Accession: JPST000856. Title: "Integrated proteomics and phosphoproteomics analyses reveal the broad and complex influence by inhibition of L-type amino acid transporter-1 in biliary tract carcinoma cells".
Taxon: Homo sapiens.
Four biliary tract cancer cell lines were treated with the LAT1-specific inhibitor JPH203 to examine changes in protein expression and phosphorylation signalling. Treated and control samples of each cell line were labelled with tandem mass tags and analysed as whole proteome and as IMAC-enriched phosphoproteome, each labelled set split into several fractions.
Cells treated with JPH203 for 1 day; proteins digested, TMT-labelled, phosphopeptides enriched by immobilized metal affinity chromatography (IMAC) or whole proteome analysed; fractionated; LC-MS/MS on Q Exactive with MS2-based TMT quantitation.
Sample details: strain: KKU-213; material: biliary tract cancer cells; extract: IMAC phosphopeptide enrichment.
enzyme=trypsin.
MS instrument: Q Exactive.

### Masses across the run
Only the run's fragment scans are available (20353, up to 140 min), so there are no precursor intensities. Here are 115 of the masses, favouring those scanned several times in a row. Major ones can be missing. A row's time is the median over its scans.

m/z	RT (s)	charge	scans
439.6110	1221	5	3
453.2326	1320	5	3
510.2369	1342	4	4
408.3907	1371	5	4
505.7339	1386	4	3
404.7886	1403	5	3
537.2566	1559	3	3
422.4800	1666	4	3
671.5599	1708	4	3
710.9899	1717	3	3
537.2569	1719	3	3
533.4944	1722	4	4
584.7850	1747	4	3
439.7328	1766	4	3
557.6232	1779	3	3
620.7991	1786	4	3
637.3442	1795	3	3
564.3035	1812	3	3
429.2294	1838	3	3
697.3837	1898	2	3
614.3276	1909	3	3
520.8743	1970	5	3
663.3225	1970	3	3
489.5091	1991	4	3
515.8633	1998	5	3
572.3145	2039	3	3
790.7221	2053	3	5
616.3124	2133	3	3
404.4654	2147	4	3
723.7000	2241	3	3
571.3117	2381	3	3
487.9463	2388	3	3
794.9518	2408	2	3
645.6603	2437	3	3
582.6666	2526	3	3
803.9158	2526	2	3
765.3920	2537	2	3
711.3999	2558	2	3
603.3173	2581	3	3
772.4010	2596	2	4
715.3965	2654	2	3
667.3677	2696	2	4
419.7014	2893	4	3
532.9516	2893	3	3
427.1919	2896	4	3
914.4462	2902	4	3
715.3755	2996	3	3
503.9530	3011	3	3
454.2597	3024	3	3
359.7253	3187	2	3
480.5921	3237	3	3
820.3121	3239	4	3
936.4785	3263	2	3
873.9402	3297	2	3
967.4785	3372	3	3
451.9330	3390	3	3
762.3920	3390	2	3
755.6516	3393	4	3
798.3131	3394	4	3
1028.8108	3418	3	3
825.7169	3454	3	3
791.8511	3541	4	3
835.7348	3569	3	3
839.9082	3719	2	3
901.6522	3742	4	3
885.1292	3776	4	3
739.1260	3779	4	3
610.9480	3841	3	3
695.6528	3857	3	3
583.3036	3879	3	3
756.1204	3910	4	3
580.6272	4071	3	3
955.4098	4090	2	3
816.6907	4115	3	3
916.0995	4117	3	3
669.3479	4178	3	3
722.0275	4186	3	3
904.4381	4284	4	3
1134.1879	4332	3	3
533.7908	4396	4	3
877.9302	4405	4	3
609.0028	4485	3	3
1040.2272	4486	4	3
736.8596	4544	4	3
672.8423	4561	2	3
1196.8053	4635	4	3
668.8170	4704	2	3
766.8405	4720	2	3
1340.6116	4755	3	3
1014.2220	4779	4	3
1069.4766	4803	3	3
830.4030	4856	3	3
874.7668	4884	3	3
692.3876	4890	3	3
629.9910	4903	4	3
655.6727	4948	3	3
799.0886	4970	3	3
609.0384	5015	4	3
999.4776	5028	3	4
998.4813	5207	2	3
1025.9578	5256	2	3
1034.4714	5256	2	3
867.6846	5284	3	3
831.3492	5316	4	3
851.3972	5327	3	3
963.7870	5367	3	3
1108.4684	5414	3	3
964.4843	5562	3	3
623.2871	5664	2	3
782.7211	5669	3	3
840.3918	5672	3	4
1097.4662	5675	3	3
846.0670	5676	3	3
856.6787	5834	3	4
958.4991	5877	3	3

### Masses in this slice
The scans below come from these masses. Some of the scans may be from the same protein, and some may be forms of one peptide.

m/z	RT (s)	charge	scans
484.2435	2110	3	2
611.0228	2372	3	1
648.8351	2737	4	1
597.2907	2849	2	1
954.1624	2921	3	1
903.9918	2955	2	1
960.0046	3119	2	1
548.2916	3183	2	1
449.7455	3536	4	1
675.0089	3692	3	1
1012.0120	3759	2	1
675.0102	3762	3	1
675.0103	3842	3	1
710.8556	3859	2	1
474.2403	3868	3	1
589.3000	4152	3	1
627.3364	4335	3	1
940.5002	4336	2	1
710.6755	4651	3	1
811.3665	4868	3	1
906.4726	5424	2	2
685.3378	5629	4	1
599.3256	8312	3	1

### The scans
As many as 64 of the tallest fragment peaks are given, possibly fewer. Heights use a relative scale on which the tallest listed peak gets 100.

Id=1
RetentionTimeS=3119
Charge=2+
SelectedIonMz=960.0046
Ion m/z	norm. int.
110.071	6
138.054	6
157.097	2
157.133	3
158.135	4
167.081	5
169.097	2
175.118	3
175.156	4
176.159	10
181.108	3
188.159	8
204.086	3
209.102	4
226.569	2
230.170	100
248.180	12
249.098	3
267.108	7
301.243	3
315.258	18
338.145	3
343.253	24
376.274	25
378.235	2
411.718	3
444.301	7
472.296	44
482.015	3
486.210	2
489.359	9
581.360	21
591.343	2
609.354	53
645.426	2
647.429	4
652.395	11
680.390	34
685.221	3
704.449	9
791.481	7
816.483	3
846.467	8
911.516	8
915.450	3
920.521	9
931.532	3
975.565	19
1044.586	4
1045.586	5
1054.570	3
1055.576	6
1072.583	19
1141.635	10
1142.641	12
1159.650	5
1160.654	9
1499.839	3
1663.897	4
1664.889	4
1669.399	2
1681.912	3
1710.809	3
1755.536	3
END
Top candidate: (tmt)-IEHAPS(ph)PSSGGTLK(tmt)
Confidence in the match: 0.99
From: Cyclin-dependent kinase 13 (CDK13, Q14004)
Peak labels: 376.27 [y1]; 489.36 [y2]; 647.43 [y4]; 704.45 [y5]; 791.48 [y6]; 975.57 [y8]; 343.25 [b1]; 472.30 [b2]; 609.35 [b3]; 680.39 [b4]; 1044.59 [y9-H3PO4]; 1141.64 [y10-H3PO4]; 591.34 [b3-H2O]; 846.47 [b6-H3PO4]; 315.26 [a1]; 444.30 [a2]; 581.36 [a3]; 652.40 [a4]; 169.10 [internal AP]; 181.11 [internal HA-CO]; 209.10 [internal HA]; 249.10 [internal EH-H2O]; 267.11 [internal EH]; 338.15 [internal EHA]; 110.07 [imm(H)]; 230.17 [intact tag]; 1142.64 [y10-H3PO4 iso1]

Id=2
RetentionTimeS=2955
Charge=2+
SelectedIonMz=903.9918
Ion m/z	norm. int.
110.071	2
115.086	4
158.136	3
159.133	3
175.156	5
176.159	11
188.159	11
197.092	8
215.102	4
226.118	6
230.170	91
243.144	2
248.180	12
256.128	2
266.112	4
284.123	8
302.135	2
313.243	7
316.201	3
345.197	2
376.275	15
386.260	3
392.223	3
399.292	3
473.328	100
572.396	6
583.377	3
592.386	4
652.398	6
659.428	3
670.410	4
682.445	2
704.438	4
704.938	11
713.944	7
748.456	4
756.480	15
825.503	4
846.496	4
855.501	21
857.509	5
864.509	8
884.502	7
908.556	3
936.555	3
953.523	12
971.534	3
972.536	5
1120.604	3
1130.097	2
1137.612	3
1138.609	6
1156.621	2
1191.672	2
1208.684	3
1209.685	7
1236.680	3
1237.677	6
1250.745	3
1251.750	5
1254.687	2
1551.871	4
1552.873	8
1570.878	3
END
Top candidate: (ac)-ATSPQK(tmt)S(ph)PSVPK(tmt)
Confidence in the match: 0.99
From: Alpha-parvin (PARVA, Q9NVD7)
Peak labels: 376.28 [y1]; 473.33 [y2]; 572.40 [y3]; 659.43 [y4]; 756.48 [y5]; 215.10 [b2]; 302.14 [b3]; 884.50 [b6]; 825.50 [y6-H3PO4]; 704.44 [y9-H3PO4^2]; 197.09 [b2-H2O]; 284.12 [b3-H2O]; 953.52 [b7-H3PO4]; 1137.61 [b9-H3PO4]; 1236.68 [b10-H3PO4]; 583.38 [internal PQK(tmt)]; 670.41 [internal SPQK(tmt)]; 230.17 [intact tag]

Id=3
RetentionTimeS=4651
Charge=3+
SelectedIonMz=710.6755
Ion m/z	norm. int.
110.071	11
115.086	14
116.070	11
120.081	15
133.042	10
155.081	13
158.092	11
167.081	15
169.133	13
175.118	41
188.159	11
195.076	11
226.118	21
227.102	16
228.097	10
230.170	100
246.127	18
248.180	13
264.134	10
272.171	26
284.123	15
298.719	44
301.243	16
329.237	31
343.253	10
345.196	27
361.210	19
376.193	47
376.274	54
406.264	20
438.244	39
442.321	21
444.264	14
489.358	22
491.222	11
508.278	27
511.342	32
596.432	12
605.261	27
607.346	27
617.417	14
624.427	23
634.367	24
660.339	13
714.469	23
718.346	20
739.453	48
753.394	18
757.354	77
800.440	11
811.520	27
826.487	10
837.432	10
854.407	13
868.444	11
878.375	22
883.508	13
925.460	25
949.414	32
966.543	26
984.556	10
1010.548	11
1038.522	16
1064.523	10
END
Top candidate: (tmt)-VLS(ph)LDSGTVAC(cam)LNDSNR
Confidence in the match: 0.99
From: Pecanex-like protein 1 (PCNX1, Q96RV3)
Peak labels: 175.12 [y1]; 376.19 [y3]; 491.22 [y4]; 605.26 [y5]; 718.35 [y6]; 878.38 [y7]; 949.41 [y8]; 329.24 [b1]; 442.32 [b2]; 837.43 [b5]; 158.09 [y1-NH3]; 511.34 [b3-H3PO4]; 624.43 [b4-H3PO4]; 739.45 [b5-H3PO4]; 826.49 [b6-H3PO4]; 883.51 [b7-H3PO4]; 984.56 [b8-H3PO4]; 1064.52 [b8-H2O]; 301.24 [a1]; 133.04 [imm(C(cam))]; 230.17 [intact tag]

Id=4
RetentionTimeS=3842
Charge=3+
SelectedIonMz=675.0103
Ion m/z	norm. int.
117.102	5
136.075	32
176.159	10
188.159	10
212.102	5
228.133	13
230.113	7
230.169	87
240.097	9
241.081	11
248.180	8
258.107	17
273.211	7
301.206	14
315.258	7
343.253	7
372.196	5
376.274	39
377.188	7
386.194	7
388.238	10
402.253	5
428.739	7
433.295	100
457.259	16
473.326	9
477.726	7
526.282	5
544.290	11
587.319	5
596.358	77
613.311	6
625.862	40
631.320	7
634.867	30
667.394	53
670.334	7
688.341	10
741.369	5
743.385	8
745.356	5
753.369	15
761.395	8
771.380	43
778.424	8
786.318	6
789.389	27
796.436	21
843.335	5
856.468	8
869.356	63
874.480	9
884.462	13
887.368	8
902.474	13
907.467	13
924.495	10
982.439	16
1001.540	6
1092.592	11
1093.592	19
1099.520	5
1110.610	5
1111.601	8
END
Top candidate: (tmt)-ASS(ph)SSGTIVQEAYGK(tmt)
Confidence in the match: 0.50
Other contenders: (tmt)-ASSS(ph)SGTIVQEAYGK(tmt) 0.30; (tmt)-ASSSS(ph)GTIVQEAYGK(tmt) 0.15
Positional isomers that this scan does not fully resolve.
From: Nesprin-2 (SYNE2, Q8WXH0)
Peak labels, assuming the first: 376.27 [y1]; 433.30 [y2]; 596.36 [y3]; 667.39 [y4]; 796.44 [y5]; 924.50 [y6]; 301.21 [b1]; 388.24 [b2]; 786.32 [b6]; 887.37 [b7]; 1099.52 [b9]; 778.42 [y5-H2O]; 907.47 [y6-NH3]; 457.26 [b3-H3PO4]; 544.29 [b4-H3PO4]; 631.32 [b5-H3PO4]; 688.34 [b6-H3PO4]; 789.39 [b7-H3PO4]; 869.36 [b7-H2O]; 902.47 [b8-H3PO4]; 982.44 [b8-H2O]; 1001.54 [b9-H3PO4]; 273.21 [a1]; 228.13 [internal VQ]; 230.11 [internal QE-CO]; 240.10 [internal QE-H2O]; 258.11 [internal QE]; 136.08 [imm(Y)]; 230.17 [intact tag]

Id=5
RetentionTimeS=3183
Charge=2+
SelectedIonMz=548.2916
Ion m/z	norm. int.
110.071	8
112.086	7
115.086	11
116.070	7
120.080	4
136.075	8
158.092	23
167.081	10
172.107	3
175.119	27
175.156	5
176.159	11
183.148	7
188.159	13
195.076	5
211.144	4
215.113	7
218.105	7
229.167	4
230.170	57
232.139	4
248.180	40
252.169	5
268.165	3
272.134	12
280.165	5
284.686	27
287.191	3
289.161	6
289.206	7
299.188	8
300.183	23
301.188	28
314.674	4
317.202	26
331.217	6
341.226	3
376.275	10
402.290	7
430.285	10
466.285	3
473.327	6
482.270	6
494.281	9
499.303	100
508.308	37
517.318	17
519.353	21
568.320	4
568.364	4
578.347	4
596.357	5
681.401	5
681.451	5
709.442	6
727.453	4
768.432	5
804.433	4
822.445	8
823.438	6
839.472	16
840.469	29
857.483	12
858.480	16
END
Top candidate: (tmt)-SLS(ph)PLGGR
Confidence in the match: 0.99
From: Cyclin-dependent kinase 13 (CDK13, Q14004)
Peak labels: 175.12 [y1]; 232.14 [y2]; 289.16 [y3]; 499.30 [y5]; 317.20 [b1]; 430.29 [b2]; 158.09 [y1-NH3]; 215.11 [y2-NH3]; 272.13 [y3-NH3]; 482.27 [y5-NH3]; 568.32 [y6-H3PO4]; 681.40 [y7-H3PO4]; 596.36 [b4-H3PO4]; 709.44 [b5-H3PO4]; 289.21 [a1]; 402.29 [a2]; 268.17 [internal PLG]; 112.09 [imm(R-NH3)]; 230.17 [intact tag]

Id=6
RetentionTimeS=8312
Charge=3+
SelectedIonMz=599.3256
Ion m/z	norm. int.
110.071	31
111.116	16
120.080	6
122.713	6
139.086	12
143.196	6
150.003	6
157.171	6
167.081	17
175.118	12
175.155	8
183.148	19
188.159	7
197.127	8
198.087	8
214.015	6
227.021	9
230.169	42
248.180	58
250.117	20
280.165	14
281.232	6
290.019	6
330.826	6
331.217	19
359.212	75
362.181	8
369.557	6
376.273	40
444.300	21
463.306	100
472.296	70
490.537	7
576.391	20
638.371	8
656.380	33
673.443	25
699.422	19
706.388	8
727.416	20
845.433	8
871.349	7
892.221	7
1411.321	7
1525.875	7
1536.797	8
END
Top candidate: (tmt)-EIPSATQS(ph)PISK(tmt)
Confidence in the match: 0.85
Other contenders: (tmt)-EIPSAT(ph)QSPISK(tmt) 0.15
Positional isomers that this scan does not fully resolve.
From: Myb-binding protein 1A (MYBBP1A, Q9BQG0)
Peak labels, assuming the first: 376.27 [y1]; 463.31 [y2]; 576.39 [y3]; 673.44 [y4]; 359.21 [b1]; 472.30 [b2]; 656.38 [b4]; 727.42 [b5]; 638.37 [b4-H2O]; 331.22 [a1]; 444.30 [a2]; 699.42 [a5]; 230.17 [intact tag]

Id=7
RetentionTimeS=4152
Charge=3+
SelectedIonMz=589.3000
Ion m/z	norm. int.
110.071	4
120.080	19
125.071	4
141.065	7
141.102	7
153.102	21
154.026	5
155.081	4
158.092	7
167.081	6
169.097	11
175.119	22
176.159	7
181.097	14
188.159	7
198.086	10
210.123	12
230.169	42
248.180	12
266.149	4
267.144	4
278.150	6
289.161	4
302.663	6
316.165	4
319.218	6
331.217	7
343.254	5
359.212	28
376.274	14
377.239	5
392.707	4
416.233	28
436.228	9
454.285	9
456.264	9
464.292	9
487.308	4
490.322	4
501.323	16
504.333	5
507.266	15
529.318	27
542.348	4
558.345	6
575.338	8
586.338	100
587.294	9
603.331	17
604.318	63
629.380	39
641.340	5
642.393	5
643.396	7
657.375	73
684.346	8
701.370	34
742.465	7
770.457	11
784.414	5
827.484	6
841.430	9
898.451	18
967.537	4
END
Top candidate: (tmt)-EGIGAIGGT(ph)PPAFNR
Confidence in the match: 0.99
From: Non-POU domain-containing octamer-binding protein (NONO, Q15233)
Peak labels: 175.12 [y1]; 289.16 [y2]; 436.23 [y3]; 507.27 [y4]; 604.32 [y5]; 302.66 [y5^2]; 701.37 [y6]; 359.21 [b1]; 416.23 [b2]; 529.32 [b3]; 586.34 [b4]; 657.38 [b5]; 770.46 [b6]; 827.48 [b7]; 158.09 [y1-NH3]; 587.29 [y5-NH3]; 684.35 [y6-NH3]; 784.41 [y7-H3PO4]; 392.71 [y7-H3PO4^2]; 841.43 [y8-H3PO4]; 898.45 [y9-H3PO4]; 967.54 [b9-H3PO4]; 331.22 [a1]; 501.32 [a3]; 558.35 [a4]; 629.38 [a5]; 742.47 [a6]; 141.10 [internal PA-CO]; 169.10 [internal PA]; 266.15 [internal PPA]; 316.17 [internal PAF]; 120.08 [imm(F)]; 230.17 [intact tag]

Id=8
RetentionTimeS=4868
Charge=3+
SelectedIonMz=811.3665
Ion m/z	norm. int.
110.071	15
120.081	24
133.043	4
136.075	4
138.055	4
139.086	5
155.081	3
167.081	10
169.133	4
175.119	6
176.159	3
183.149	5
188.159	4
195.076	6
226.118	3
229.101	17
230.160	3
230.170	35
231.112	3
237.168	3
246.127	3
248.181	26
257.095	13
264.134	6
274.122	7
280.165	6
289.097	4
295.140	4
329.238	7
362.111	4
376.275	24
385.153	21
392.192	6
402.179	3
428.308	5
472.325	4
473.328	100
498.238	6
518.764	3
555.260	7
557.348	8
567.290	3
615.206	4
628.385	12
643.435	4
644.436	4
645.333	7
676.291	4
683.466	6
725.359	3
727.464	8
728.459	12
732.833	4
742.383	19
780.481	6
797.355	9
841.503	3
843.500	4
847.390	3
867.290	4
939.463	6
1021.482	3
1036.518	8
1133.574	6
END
Top candidate: none found

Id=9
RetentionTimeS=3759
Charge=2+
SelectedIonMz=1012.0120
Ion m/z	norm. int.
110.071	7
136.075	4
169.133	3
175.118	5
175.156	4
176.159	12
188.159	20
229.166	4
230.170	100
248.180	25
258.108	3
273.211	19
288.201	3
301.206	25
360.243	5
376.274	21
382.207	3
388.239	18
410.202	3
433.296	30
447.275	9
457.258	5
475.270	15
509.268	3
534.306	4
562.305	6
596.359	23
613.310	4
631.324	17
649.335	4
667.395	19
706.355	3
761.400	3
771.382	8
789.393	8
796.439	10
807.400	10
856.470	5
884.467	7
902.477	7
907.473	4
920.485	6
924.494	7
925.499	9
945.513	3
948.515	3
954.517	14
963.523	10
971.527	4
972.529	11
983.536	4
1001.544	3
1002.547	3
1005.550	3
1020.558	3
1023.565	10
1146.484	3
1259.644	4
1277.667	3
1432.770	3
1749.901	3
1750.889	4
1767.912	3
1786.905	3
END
Top candidate: (tmt)-ASSSSGT(ph)IVQEAYGK(tmt)
Confidence in the match: 0.99
From: Nesprin-2 (SYNE2, Q8WXH0)
Peak labels: 376.27 [y1]; 433.30 [y2]; 596.36 [y3]; 667.40 [y4]; 796.44 [y5]; 924.49 [y6]; 1023.57 [y7]; 301.21 [b1]; 388.24 [b2]; 475.27 [b3]; 562.31 [b4]; 649.34 [b5]; 706.36 [b6]; 907.47 [y6-NH3]; 1005.55 [y7-H2O]; 457.26 [b3-H2O]; 631.32 [b5-H2O]; 789.39 [b7-H3PO4]; 902.48 [b8-H3PO4]; 1001.54 [b9-H3PO4]; 273.21 [a1]; 360.24 [a2]; 447.28 [a3]; 534.31 [a4]; 258.11 [internal QE]; 136.08 [imm(Y)]; 230.17 [intact tag]; 1002.55 [b9-H3PO4 iso1]

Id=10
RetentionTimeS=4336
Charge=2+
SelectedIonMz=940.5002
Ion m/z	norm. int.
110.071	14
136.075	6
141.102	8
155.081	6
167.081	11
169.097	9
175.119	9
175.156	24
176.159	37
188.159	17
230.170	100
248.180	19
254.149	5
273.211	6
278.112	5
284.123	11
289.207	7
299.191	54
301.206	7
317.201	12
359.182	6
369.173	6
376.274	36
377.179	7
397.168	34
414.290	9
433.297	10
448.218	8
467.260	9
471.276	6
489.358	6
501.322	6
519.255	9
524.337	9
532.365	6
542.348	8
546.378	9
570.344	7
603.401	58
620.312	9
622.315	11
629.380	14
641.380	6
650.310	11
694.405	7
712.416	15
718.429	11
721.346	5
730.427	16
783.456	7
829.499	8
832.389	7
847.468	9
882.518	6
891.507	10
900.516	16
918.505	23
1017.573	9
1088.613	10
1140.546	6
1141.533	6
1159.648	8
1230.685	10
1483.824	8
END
Top candidate: (tmt)-S(ph)PGVAAAVAEDGGLK(tmt)
Confidence in the match: 0.99
From: DCN1-like protein 5 (DCUN1D5, Q9BTE7)
Peak labels: 376.27 [y1]; 489.36 [y2]; 546.38 [y3]; 603.40 [y4]; 718.43 [y5]; 847.47 [y6]; 918.51 [y7]; 1017.57 [y8]; 1088.61 [y9]; 1159.65 [y10]; 1230.69 [y11]; 1483.82 [y14]; 397.17 [b1]; 650.31 [b4]; 721.35 [b5]; 694.41 [b6-H3PO4]; 369.17 [a1]; 622.32 [a4]; 891.51 [precursor-H3PO4^2]; 254.15 [internal PGV]; 467.26 [internal PGVAAA]; 230.17 [intact tag]

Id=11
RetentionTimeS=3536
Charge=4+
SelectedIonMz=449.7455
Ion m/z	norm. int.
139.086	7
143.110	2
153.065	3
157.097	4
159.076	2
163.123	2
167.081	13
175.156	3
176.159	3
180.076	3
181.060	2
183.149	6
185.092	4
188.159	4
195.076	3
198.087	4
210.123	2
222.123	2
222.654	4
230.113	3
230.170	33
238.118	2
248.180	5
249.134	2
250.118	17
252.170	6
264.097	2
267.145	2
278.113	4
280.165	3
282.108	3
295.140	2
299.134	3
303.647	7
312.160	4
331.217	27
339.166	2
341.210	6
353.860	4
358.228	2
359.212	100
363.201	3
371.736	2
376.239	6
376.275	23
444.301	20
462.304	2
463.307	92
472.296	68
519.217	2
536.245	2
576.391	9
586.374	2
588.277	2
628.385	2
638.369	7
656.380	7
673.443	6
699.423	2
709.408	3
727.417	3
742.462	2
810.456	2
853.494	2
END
The same neutral mass as scan 6, at another charge, but 80 min earlier. Shared peaks include scan 6's b1, b2, b4, b5, y1, y2, y3 and y4.
Top candidate: (tmt)-EIPSATQS(ph)PISK(tmt)
Confidence in the match: 0.95
From: Myb-binding protein 1A (MYBBP1A, Q9BQG0)
Peak labels: 376.28 [y1]; 463.31 [y2]; 576.39 [y3]; 673.44 [y4]; 359.21 [b1]; 472.30 [b2]; 656.38 [b4]; 727.42 [b5]; 742.46 [y5-H3PO4]; 371.74 [y5-H3PO4^2]; 638.37 [b4-H2O]; 709.41 [b5-H2O]; 810.46 [b6-H2O]; 331.22 [a1]; 444.30 [a2]; 628.39 [a4]; 699.42 [a5]; 157.10 [internal PS-CO]; 159.08 [internal SA]; 167.08 [internal PS-H2O]; 185.09 [internal PS]; 230.11 [internal TQ]; 230.17 [intact tag]

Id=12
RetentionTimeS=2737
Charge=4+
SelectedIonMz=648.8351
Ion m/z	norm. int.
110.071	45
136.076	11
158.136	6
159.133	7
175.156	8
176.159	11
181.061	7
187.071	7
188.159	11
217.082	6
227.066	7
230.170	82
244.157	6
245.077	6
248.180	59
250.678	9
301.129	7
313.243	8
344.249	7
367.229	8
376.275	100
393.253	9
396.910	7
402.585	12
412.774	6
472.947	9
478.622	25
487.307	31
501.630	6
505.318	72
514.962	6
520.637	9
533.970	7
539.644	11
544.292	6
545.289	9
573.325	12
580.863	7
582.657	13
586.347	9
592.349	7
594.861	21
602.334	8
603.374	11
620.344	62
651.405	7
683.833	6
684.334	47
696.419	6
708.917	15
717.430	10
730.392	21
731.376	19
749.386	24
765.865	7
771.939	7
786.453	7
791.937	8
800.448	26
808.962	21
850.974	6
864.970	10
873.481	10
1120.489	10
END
Top candidate: (tmt)-RRPARPLELDS(ph)GGEEDEK(tmt)
Confidence in the match: 0.90
From: Histone-lysine N-methyltransferase SETD1B (SETD1B, Q9UPS6)
Peak labels: 376.28 [y1]; 505.32 [y2]; 620.34 [y3]; 749.39 [y4]; 603.37 [b8^2]; 402.59 [b8^3]; 717.43 [b10^2]; 478.62 [b10^3]; 487.31 [y2-H2O]; 244.16 [y2-H2O^2]; 602.33 [y3-H2O]; 731.38 [y4-H2O]; 594.86 [b8-NH3^2]; 651.41 [b9-NH3^2]; 708.92 [b10-NH3^2]; 808.96 [b13-H3PO4^2]; 873.48 [b14-H3PO4^2]; 187.07 [internal GE]; 217.08 [internal ED-CO]; 227.07 [internal ED-H2O]; 245.08 [internal ED]; 230.17 [intact tag]

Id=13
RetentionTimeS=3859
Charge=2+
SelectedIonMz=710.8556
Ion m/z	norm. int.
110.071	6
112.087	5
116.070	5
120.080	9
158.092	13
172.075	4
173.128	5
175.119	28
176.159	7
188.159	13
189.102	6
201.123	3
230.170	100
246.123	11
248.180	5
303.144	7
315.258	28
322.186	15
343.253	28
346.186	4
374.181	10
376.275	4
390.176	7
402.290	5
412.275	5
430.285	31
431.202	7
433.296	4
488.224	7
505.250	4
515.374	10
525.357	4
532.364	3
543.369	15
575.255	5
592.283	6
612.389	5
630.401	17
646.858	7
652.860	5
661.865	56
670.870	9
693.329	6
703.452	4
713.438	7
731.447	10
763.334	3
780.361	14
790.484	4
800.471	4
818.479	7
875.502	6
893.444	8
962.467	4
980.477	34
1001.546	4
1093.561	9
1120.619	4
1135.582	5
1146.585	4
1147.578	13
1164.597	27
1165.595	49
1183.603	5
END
Top candidate: (tmt)-ISISTSGGS(ph)FR
Confidence in the match: 0.99
From: Keratin, type II cytoskeletal 5 (KRT5, P13647) (or a close relative), a common contaminant
Peak labels: 175.12 [y1]; 322.19 [y2]; 343.25 [b1]; 430.29 [b2]; 543.37 [b3]; 630.40 [b4]; 731.45 [b5]; 818.48 [b6]; 875.50 [b7]; 158.09 [y1-NH3]; 505.25 [y5-H3PO4]; 592.28 [y6-H3PO4]; 693.33 [y7-H3PO4]; 780.36 [y8-H3PO4]; 893.44 [y9-H3PO4]; 980.48 [y10-H3PO4]; 412.28 [b2-H2O]; 525.36 [b3-H2O]; 612.39 [b4-H2O]; 713.44 [b5-H2O]; 800.47 [b6-H2O]; 1001.55 [b9-H3PO4]; 315.26 [a1]; 402.29 [a2]; 515.37 [a3]; 703.45 [a5]; 790.48 [a6]; 661.87 [precursor-H3PO4^2]; 173.13 [internal SI-CO]; 201.12 [internal SI]; 112.09 [imm(R-NH3)]; 120.08 [imm(F)]; 230.17 [intact tag]

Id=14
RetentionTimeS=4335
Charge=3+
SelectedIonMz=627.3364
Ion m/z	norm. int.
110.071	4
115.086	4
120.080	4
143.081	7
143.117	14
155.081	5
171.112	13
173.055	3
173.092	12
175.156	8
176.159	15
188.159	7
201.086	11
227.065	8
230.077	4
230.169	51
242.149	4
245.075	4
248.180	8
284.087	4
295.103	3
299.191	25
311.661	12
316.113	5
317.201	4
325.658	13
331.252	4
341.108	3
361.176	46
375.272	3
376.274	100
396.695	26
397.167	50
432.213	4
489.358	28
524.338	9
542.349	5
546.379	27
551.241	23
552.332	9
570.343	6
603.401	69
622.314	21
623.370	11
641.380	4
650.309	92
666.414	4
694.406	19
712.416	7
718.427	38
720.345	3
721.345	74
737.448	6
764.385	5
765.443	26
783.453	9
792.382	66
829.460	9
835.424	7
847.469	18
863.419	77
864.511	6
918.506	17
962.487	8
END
The same neutral mass as scan 10, in a different charge state and at about the same time. Shared peaks include scan 10's b5, y1, y2, y3, y4, y5, y6 and y7.
Top candidate: (tmt)-S(ph)PGVAAAVAEDGGLK(tmt)
Confidence in the match: 0.99
From: DCN1-like protein 5 (DCUN1D5, Q9BTE7)
Peak labels: 376.27 [y1]; 489.36 [y2]; 546.38 [y3]; 603.40 [y4]; 718.43 [y5]; 847.47 [y6]; 918.51 [y7]; 397.17 [b1]; 551.24 [b3]; 650.31 [b4]; 721.35 [b5]; 792.38 [b6]; 863.42 [b7]; 962.49 [b8]; 829.46 [y6-H2O]; 552.33 [b4-H3PO4]; 623.37 [b5-H3PO4]; 694.41 [b6-H3PO4]; 765.44 [b7-H3PO4]; 864.51 [b8-H3PO4]; 622.31 [a4]; 764.39 [a6]; 835.42 [a7]; 115.09 [internal AA-CO]; 143.08 [internal AA]; 143.12 [internal VA-CO]; 155.08 [internal PG]; 171.11 [internal VA]; 173.06 [internal DG]; 173.09 [internal AE-CO]; 201.09 [internal AE]; 227.07 [internal ED-H2O]; 230.08 [internal DGG]; 242.15 [internal VAA]; 245.08 [internal ED]; 316.11 [internal AED]; 230.17 [intact tag]

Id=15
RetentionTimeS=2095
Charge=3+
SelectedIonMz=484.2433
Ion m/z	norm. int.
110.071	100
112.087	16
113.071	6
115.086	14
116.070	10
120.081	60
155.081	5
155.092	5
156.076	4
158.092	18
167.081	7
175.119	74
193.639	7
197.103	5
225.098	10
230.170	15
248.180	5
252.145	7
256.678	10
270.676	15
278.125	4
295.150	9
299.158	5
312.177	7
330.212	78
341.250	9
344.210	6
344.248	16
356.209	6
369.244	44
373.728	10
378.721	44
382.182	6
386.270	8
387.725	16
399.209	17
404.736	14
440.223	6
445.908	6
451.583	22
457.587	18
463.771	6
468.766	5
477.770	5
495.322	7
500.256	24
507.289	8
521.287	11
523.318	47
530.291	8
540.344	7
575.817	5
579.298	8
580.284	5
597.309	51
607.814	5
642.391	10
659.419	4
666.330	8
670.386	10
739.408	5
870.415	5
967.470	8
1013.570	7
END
Top candidate: (tmt)-RPGFS(ph)PTSHR
Confidence in the match: 0.99
From: General transcription factor 3C polypeptide 2 (GTF3C2, Q8WUA4)
Peak labels: 175.12 [y1]; 312.18 [y2]; 399.21 [y3]; 500.26 [y4]; 597.31 [y5]; 299.16 [y5^2]; 386.27 [b1]; 193.64 [b1^2]; 540.34 [b3]; 270.68 [b3^2]; 344.21 [b4^2]; 158.09 [y1-NH3]; 295.15 [y2-NH3]; 382.18 [y3-NH3]; 579.30 [y5-H2O]; 580.28 [y5-NH3]; 666.33 [y6-H3PO4]; 870.42 [y8-H3PO4]; 967.47 [y9-H3PO4]; 523.32 [b3-NH3]; 670.39 [b4-NH3]; 378.72 [b5-H3PO4^2]; 477.77 [b7-H3PO4^2]; 521.29 [b8-H3PO4^2]; 451.58 [precursor-H3PO4^3]; 155.08 [internal PG]; 197.10 [internal SH-CO]; 225.10 [internal SH]; 110.07 [imm(H)]; 112.09 [imm(R-NH3)]; 120.08 [imm(F)]; 230.17 [intact tag]

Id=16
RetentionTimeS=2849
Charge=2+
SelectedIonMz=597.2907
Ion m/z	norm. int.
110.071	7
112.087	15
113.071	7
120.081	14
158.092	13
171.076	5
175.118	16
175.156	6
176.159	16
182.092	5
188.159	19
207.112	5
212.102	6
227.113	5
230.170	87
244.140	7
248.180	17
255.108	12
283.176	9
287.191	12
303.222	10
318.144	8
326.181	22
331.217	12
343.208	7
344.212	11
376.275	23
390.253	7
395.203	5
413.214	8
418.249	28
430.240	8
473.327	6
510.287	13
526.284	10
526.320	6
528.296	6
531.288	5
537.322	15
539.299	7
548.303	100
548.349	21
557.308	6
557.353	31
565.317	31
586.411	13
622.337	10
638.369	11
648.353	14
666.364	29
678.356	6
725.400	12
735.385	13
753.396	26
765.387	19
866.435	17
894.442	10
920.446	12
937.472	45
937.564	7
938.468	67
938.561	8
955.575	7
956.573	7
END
Top candidate: (tmt)-TSFTSVS(ph)R
Confidence in the match: 0.99
From: Keratin, type II cytoskeletal 5 (KRT5, P13647) (or a close relative), a common contaminant
Peak labels: 175.12 [y1]; 331.22 [b1]; 418.25 [b2]; 565.32 [b3]; 666.36 [b4]; 753.40 [b5]; 158.09 [y1-NH3]; 244.14 [y2-H3PO4]; 343.21 [y3-H3PO4]; 430.24 [y4-H3PO4]; 531.29 [y5-H3PO4]; 678.36 [y6-H3PO4]; 765.39 [y7-H3PO4]; 648.35 [b4-H2O]; 735.39 [b5-H2O]; 303.22 [a1]; 390.25 [a2]; 537.32 [a3]; 638.37 [a4]; 725.40 [a5]; 548.30 [precursor-H3PO4^2]; 112.09 [imm(R-NH3)]; 120.08 [imm(F)]; 230.17 [intact tag]

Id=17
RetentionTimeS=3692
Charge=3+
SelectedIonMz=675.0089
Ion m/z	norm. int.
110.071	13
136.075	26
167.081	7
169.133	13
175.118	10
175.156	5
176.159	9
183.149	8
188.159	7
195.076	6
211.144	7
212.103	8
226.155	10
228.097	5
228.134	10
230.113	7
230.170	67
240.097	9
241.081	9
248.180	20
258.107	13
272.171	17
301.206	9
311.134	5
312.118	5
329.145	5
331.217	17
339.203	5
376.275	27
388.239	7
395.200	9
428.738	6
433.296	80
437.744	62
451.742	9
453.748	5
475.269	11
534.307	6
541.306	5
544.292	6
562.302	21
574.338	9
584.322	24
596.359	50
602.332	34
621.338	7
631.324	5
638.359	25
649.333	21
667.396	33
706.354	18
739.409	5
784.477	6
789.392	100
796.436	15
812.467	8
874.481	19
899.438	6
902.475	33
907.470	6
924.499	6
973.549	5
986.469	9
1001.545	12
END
Same neutral mass as scan 9, in a different charge state. The peaks in common include that scan's b5, b6, y1, y2, y3, y4, y5 and y6.
Top candidate: (tmt)-ASSSSGT(ph)IVQEAYGK(tmt)
Confidence in the match: 0.99
From: Nesprin-2 (SYNE2, Q8WXH0)
Peak labels: 376.28 [y1]; 433.30 [y2]; 596.36 [y3]; 667.40 [y4]; 796.44 [y5]; 924.50 [y6]; 301.21 [b1]; 388.24 [b2]; 475.27 [b3]; 562.30 [b4]; 649.33 [b5]; 706.35 [b6]; 907.47 [y6-NH3]; 453.75 [y6-H2O^2]; 544.29 [b4-H2O]; 631.32 [b5-H2O]; 789.39 [b7-H3PO4]; 902.48 [b8-H3PO4]; 1001.55 [b9-H3PO4]; 534.31 [a4]; 621.34 [a5]; 228.13 [internal VQ]; 230.11 [internal QE-CO]; 240.10 [internal QE-H2O]; 258.11 [internal QE]; 311.13 [internal QEA-H2O]; 329.15 [internal QEA]; 136.08 [imm(Y)]; 230.17 [intact tag]

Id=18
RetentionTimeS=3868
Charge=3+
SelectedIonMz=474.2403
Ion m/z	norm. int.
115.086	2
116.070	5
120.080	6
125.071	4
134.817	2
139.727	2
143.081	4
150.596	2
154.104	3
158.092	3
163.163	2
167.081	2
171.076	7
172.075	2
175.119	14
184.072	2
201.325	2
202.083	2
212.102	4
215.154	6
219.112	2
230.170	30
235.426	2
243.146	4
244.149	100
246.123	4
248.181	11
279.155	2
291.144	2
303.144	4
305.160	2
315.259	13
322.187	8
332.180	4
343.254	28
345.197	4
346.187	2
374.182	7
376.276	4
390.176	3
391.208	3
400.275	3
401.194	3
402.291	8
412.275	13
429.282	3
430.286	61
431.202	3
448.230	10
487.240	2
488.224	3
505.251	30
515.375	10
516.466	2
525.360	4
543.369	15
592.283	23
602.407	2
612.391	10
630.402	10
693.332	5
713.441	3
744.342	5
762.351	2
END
Same neutral mass as scan 13, in a different charge state and at about the same time. The peaks in common include scan 13's b1, b2, b3, b4, y1 and y2.
Top candidate: (tmt)-ISISTSGGS(ph)FR
Confidence in the match: 0.99
From: Keratin, type II cytoskeletal 5 (KRT5, P13647) (or a close relative), a common contaminant
Peak labels: 175.12 [y1]; 322.19 [y2]; 343.25 [b1]; 430.29 [b2]; 543.37 [b3]; 630.40 [b4]; 158.09 [y1-NH3]; 305.16 [y2-NH3]; 391.21 [y3-H3PO4]; 448.23 [y4-H3PO4]; 505.25 [y5-H3PO4]; 592.28 [y6-H3PO4]; 693.33 [y7-H3PO4]; 412.28 [b2-H2O]; 525.36 [b3-H2O]; 612.39 [b4-H2O]; 713.44 [b5-H2O]; 315.26 [a1]; 402.29 [a2]; 515.38 [a3]; 602.41 [a4]; 184.07 [internal SGG-H2O]; 202.08 [internal SGG]; 120.08 [imm(F)]; 230.17 [intact tag]

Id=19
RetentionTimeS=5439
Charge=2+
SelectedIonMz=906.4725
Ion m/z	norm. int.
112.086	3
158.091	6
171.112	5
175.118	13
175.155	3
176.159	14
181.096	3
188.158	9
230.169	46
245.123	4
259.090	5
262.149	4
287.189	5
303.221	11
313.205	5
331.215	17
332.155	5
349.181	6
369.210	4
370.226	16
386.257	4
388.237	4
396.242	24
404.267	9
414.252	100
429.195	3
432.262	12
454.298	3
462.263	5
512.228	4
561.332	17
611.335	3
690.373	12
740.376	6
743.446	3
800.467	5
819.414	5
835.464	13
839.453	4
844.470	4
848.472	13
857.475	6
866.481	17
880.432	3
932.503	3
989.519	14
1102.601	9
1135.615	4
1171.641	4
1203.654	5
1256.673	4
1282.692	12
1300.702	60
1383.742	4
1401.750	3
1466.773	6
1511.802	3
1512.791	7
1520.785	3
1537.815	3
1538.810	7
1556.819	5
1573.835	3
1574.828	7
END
Top candidate: (tmt)-TT(ph)PTLGLEEVLSSR
Confidence in the match: 0.95
From: Krueppel-like factor 4 (KLF4, O43474)
Peak labels: 175.12 [y1]; 262.15 [y2]; 349.18 [y3]; 462.26 [y4]; 561.33 [y5]; 690.37 [y6]; 819.41 [y7]; 932.50 [y8]; 989.52 [y9]; 1102.60 [y10]; 1203.65 [y11]; 1300.70 [y12]; 331.22 [b1]; 512.23 [b2]; 880.43 [b6]; 158.09 [y1-NH3]; 245.12 [y2-NH3]; 332.16 [y3-NH3]; 1282.69 [y12-H2O]; 1383.74 [y13-H3PO4]; 414.25 [b2-H3PO4]; 303.22 [a1]; 857.48 [precursor-H3PO4^2]; 171.11 [internal LG]; 259.09 [internal EE]; 369.21 [internal PTLG]; 429.20 [internal GLEE]; 611.34 [internal PTLGLE]; 112.09 [imm(R-NH3)]; 230.17 [intact tag]

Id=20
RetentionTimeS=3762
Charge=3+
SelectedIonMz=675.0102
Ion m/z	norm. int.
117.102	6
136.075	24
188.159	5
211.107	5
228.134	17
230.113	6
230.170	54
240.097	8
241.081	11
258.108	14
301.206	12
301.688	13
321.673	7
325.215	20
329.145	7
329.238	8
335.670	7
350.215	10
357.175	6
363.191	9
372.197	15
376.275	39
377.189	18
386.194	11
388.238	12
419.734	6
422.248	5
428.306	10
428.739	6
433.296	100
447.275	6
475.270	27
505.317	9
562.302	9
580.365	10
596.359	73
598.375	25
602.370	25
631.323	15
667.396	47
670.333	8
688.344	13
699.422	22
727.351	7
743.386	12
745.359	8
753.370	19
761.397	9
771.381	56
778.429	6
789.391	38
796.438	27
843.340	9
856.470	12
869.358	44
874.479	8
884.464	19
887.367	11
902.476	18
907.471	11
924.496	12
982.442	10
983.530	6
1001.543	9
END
The same neutral mass as scan 9, in a different charge state and at about the same time. A modification may sit on another residue here, which would move the fragments between the two sites. The peaks in common include scan 9's b3, b4, y1, y2, y3, y4, y5 and y6.
Top candidate: (tmt)-ASSSS(ph)GTIVQEAYGK(tmt)
Confidence in the match: 0.90
Other contenders: (tmt)-ASSS(ph)SGTIVQEAYGK(tmt) 0.05
Positional isomers that this scan does not fully resolve.
From: Nesprin-2 (SYNE2, Q8WXH0)
Peak labels, assuming the first: 376.28 [y1]; 433.30 [y2]; 596.36 [y3]; 667.40 [y4]; 796.44 [y5]; 924.50 [y6]; 301.21 [b1]; 388.24 [b2]; 475.27 [b3]; 562.30 [b4]; 887.37 [b7]; 778.43 [y5-H2O]; 907.47 [y6-NH3]; 631.32 [b5-H3PO4]; 688.34 [b6-H3PO4]; 789.39 [b7-H3PO4]; 869.36 [b7-H2O]; 902.48 [b8-H3PO4]; 982.44 [b8-H2O]; 1001.54 [b9-H3PO4]; 447.28 [a3]; 228.13 [internal VQ]; 230.11 [internal QE-CO]; 240.10 [internal QE-H2O]; 258.11 [internal QE]; 329.15 [internal QEA]; 357.18 [internal VQE]; 136.08 [imm(Y)]; 230.17 [intact tag]

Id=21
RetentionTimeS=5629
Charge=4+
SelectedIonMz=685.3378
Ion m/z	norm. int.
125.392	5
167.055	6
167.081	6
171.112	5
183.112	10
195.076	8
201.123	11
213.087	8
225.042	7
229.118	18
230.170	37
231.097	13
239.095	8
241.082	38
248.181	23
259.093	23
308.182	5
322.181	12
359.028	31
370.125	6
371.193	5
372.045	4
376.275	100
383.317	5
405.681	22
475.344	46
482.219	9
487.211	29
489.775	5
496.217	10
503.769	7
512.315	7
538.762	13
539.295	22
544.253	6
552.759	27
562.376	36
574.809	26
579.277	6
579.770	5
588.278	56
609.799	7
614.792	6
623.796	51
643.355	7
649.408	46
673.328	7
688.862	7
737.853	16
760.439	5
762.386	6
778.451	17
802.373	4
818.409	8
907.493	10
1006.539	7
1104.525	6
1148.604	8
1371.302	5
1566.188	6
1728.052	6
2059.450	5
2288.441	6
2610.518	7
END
Top candidate: (tmt)-RGS(ph)MSYLAAVEEEVEESSVK(tmt)
Confidence in the match: 0.90
Other contenders: (tmt)-RGSMS(ph)YLAAVEEEVEESSVK(tmt) 0.10
Positional isomers that this scan does not fully resolve.
From: Nesprin-2 (SYNE2, Q8WXH0)
Peak labels, assuming the first: 376.28 [y1]; 475.34 [y2]; 562.38 [y3]; 649.41 [y4]; 778.45 [y5]; 907.49 [y6]; 496.22 [b6^2]; 552.76 [b7^2]; 588.28 [b8^2]; 623.80 [b9^2]; 673.33 [b10^2]; 737.85 [b11^2]; 802.37 [b12^2]; 760.44 [y5-H2O]; 512.32 [b3-H3PO4]; 643.36 [b4-H3PO4]; 322.18 [b4-H3PO4^2]; 405.68 [b5-H2O^2]; 487.21 [b6-H2O^2]; 1006.54 [b7-H3PO4]; 503.77 [b7-H3PO4^2]; 539.30 [b8-H3PO4^2]; 579.28 [b8-H2O^2]; 579.77 [b8-NH3^2]; 1148.60 [b9-H3PO4]; 574.81 [b9-H3PO4^2]; 614.79 [b9-H2O^2]; 688.86 [b11-H3PO4^2]; 171.11 [internal AV]; 201.12 [internal VE-CO]; 229.12 [internal VE]; 231.10 [internal EE-CO]; 241.08 [internal EE-H2O]; 259.09 [internal EE]; 371.19 [internal AAVE]; 230.17 [intact tag]

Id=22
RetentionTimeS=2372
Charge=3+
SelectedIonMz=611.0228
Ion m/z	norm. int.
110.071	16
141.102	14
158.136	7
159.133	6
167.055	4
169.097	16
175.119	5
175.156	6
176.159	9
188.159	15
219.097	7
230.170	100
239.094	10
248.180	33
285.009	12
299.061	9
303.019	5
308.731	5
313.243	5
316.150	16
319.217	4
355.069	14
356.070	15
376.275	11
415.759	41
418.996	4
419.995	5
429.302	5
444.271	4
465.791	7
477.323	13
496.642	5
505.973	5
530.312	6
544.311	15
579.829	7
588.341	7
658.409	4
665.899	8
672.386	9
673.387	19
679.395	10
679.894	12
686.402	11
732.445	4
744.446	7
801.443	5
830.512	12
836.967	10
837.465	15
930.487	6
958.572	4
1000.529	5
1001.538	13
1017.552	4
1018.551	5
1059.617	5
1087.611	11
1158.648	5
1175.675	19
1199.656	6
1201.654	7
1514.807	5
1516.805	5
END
Top candidate: (tmt)-GK(tmt)ADGAEAK(tmt)PAE
Confidence in the match: 0.99
From: Myosin-9 (MYH9, P35579)
Peak labels: 219.10 [y2]; 316.15 [y3]; 744.45 [y5]; 1001.54 [y8]; 830.51 [b4]; 415.76 [b4^2]; 444.27 [b5^2]; 958.57 [b6]; 1087.61 [b7]; 544.31 [b7^2]; 1158.65 [b8]; 579.83 [b8^2]; 1059.62 [a7]; 230.17 [intact tag]

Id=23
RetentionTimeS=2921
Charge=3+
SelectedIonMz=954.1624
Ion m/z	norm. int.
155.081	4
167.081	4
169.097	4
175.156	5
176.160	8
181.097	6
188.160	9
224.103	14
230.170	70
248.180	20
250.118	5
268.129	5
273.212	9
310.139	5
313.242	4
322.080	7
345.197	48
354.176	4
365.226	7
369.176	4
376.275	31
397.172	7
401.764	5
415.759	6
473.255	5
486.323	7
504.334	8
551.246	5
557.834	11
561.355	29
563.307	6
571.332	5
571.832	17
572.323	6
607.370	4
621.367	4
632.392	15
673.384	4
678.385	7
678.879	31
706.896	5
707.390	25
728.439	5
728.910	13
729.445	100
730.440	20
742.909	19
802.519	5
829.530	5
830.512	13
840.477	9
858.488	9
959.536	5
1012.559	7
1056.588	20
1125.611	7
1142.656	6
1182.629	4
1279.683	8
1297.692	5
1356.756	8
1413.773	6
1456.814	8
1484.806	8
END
Top candidate: (tmt)-N(deam)QK(tmt)PS(ph)QVNGAPGSPTEPAGQK(tmt)
Confidence in the match: 0.90
From: Myb-binding protein 1A (MYBBP1A, Q9BQG0)
Peak labels: 376.28 [y1]; 504.33 [y2]; 561.36 [y3]; 632.39 [y4]; 729.45 [y5]; 365.23 [y5^2]; 858.49 [y6]; 959.54 [y7]; 1056.59 [y8]; 1297.69 [y11]; 345.20 [b1]; 473.26 [b2]; 830.51 [b3]; 415.76 [b3^2]; 486.32 [y2-H2O]; 840.48 [y6-H2O]; 1125.61 [y9-H2O]; 563.31 [y9-H2O^2]; 1182.63 [y10-H2O]; 1279.68 [y11-H2O]; 802.52 [a3]; 155.08 [internal PG]; 169.10 [internal AP]; 354.18 [internal PAGQ]; 230.17 [intact tag]

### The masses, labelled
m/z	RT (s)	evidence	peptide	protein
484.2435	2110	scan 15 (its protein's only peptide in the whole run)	(tmt)-RPGFS(ph)PTSHR	GTF3C2 (rests on one peptide)
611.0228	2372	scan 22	(tmt)-GK(tmt)ADGAEAK(tmt)PAE	MYH9
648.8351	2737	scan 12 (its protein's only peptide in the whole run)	(tmt)-RRPARPLELDS(ph)GGEEDEK(tmt)	SETD1B (rests on one peptide)
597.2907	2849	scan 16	(tmt)-TSFTSVS(ph)R	KRT5 (or a close relative), a contaminant
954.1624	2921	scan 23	(tmt)-N(deam)QK(tmt)PS(ph)QVNGAPGSPTEPAGQK(tmt)	MYBBP1A
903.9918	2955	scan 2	(ac)-ATSPQK(tmt)S(ph)PSVPK(tmt)	PARVA
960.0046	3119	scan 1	(tmt)-IEHAPS(ph)PSSGGTLK(tmt)	CDK13
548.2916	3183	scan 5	(tmt)-SLS(ph)PLGGR	CDK13
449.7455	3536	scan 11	(tmt)-EIPSATQS(ph)PISK(tmt)	MYBBP1A
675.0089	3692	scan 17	(tmt)-ASSSSGT(ph)IVQEAYGK(tmt)	SYNE2
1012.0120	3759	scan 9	(tmt)-ASSSSGT(ph)IVQEAYGK(tmt)	SYNE2
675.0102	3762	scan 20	(tmt)-ASSSS(ph)GTIVQEAYGK(tmt) (site uncertain)	SYNE2
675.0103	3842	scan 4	(tmt)-ASS(ph)SSGTIVQEAYGK(tmt) (site uncertain)	SYNE2
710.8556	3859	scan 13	(tmt)-ISISTSGGS(ph)FR	KRT5 (or a close relative), a contaminant
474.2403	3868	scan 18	(tmt)-ISISTSGGS(ph)FR	KRT5 (or a close relative), a contaminant
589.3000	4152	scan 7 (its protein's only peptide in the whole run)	(tmt)-EGIGAIGGT(ph)PPAFNR	NONO (rests on one peptide)
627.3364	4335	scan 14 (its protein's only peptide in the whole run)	(tmt)-S(ph)PGVAAAVAEDGGLK(tmt)	DCUN1D5 (rests on one peptide)
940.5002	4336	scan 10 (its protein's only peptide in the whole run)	(tmt)-S(ph)PGVAAAVAEDGGLK(tmt)	DCUN1D5 (rests on one peptide)
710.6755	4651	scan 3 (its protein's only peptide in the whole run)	(tmt)-VLS(ph)LDSGTVAC(cam)LNDSNR	PCNX1 (rests on one peptide)
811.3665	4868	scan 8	unknown	-
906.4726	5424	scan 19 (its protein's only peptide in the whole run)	(tmt)-TT(ph)PTLGLEEVLSSR	KLF4 (rests on one peptide)
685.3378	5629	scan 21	(tmt)-RGS(ph)MSYLAAVEEEVEESSVK(tmt) (site uncertain)	SYNE2
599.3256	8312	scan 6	(tmt)-EIPSATQS(ph)PISK(tmt) (site uncertain)	MYBBP1A

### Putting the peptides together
- Scans 1 and 5: 2 peptides of Cyclin-dependent kinase 13 (CDK13, Q14004). These scans cover residues 315-322 and 520-533 of its 1512 residues.
- Scans 4, 9, 17, 20 and 21: 2 peptides of Nesprin-2 (SYNE2, Q8WXH0). These scans cover residues 4106-4125 and 4155-4169 of its 6885 residues.
- Scans 6, 11 and 23: 2 peptides of Myb-binding protein 1A (MYBBP1A, Q9BQG0). These scans cover residues 1156-1167 and 1255-1275 of its 1328 residues.
- Scans 13, 16 and 18: 2 peptides of Keratin, type II cytoskeletal 5 (KRT5, P13647), a common contaminant. These scans cover residues 30-37 and 74-84 of its 590 residues.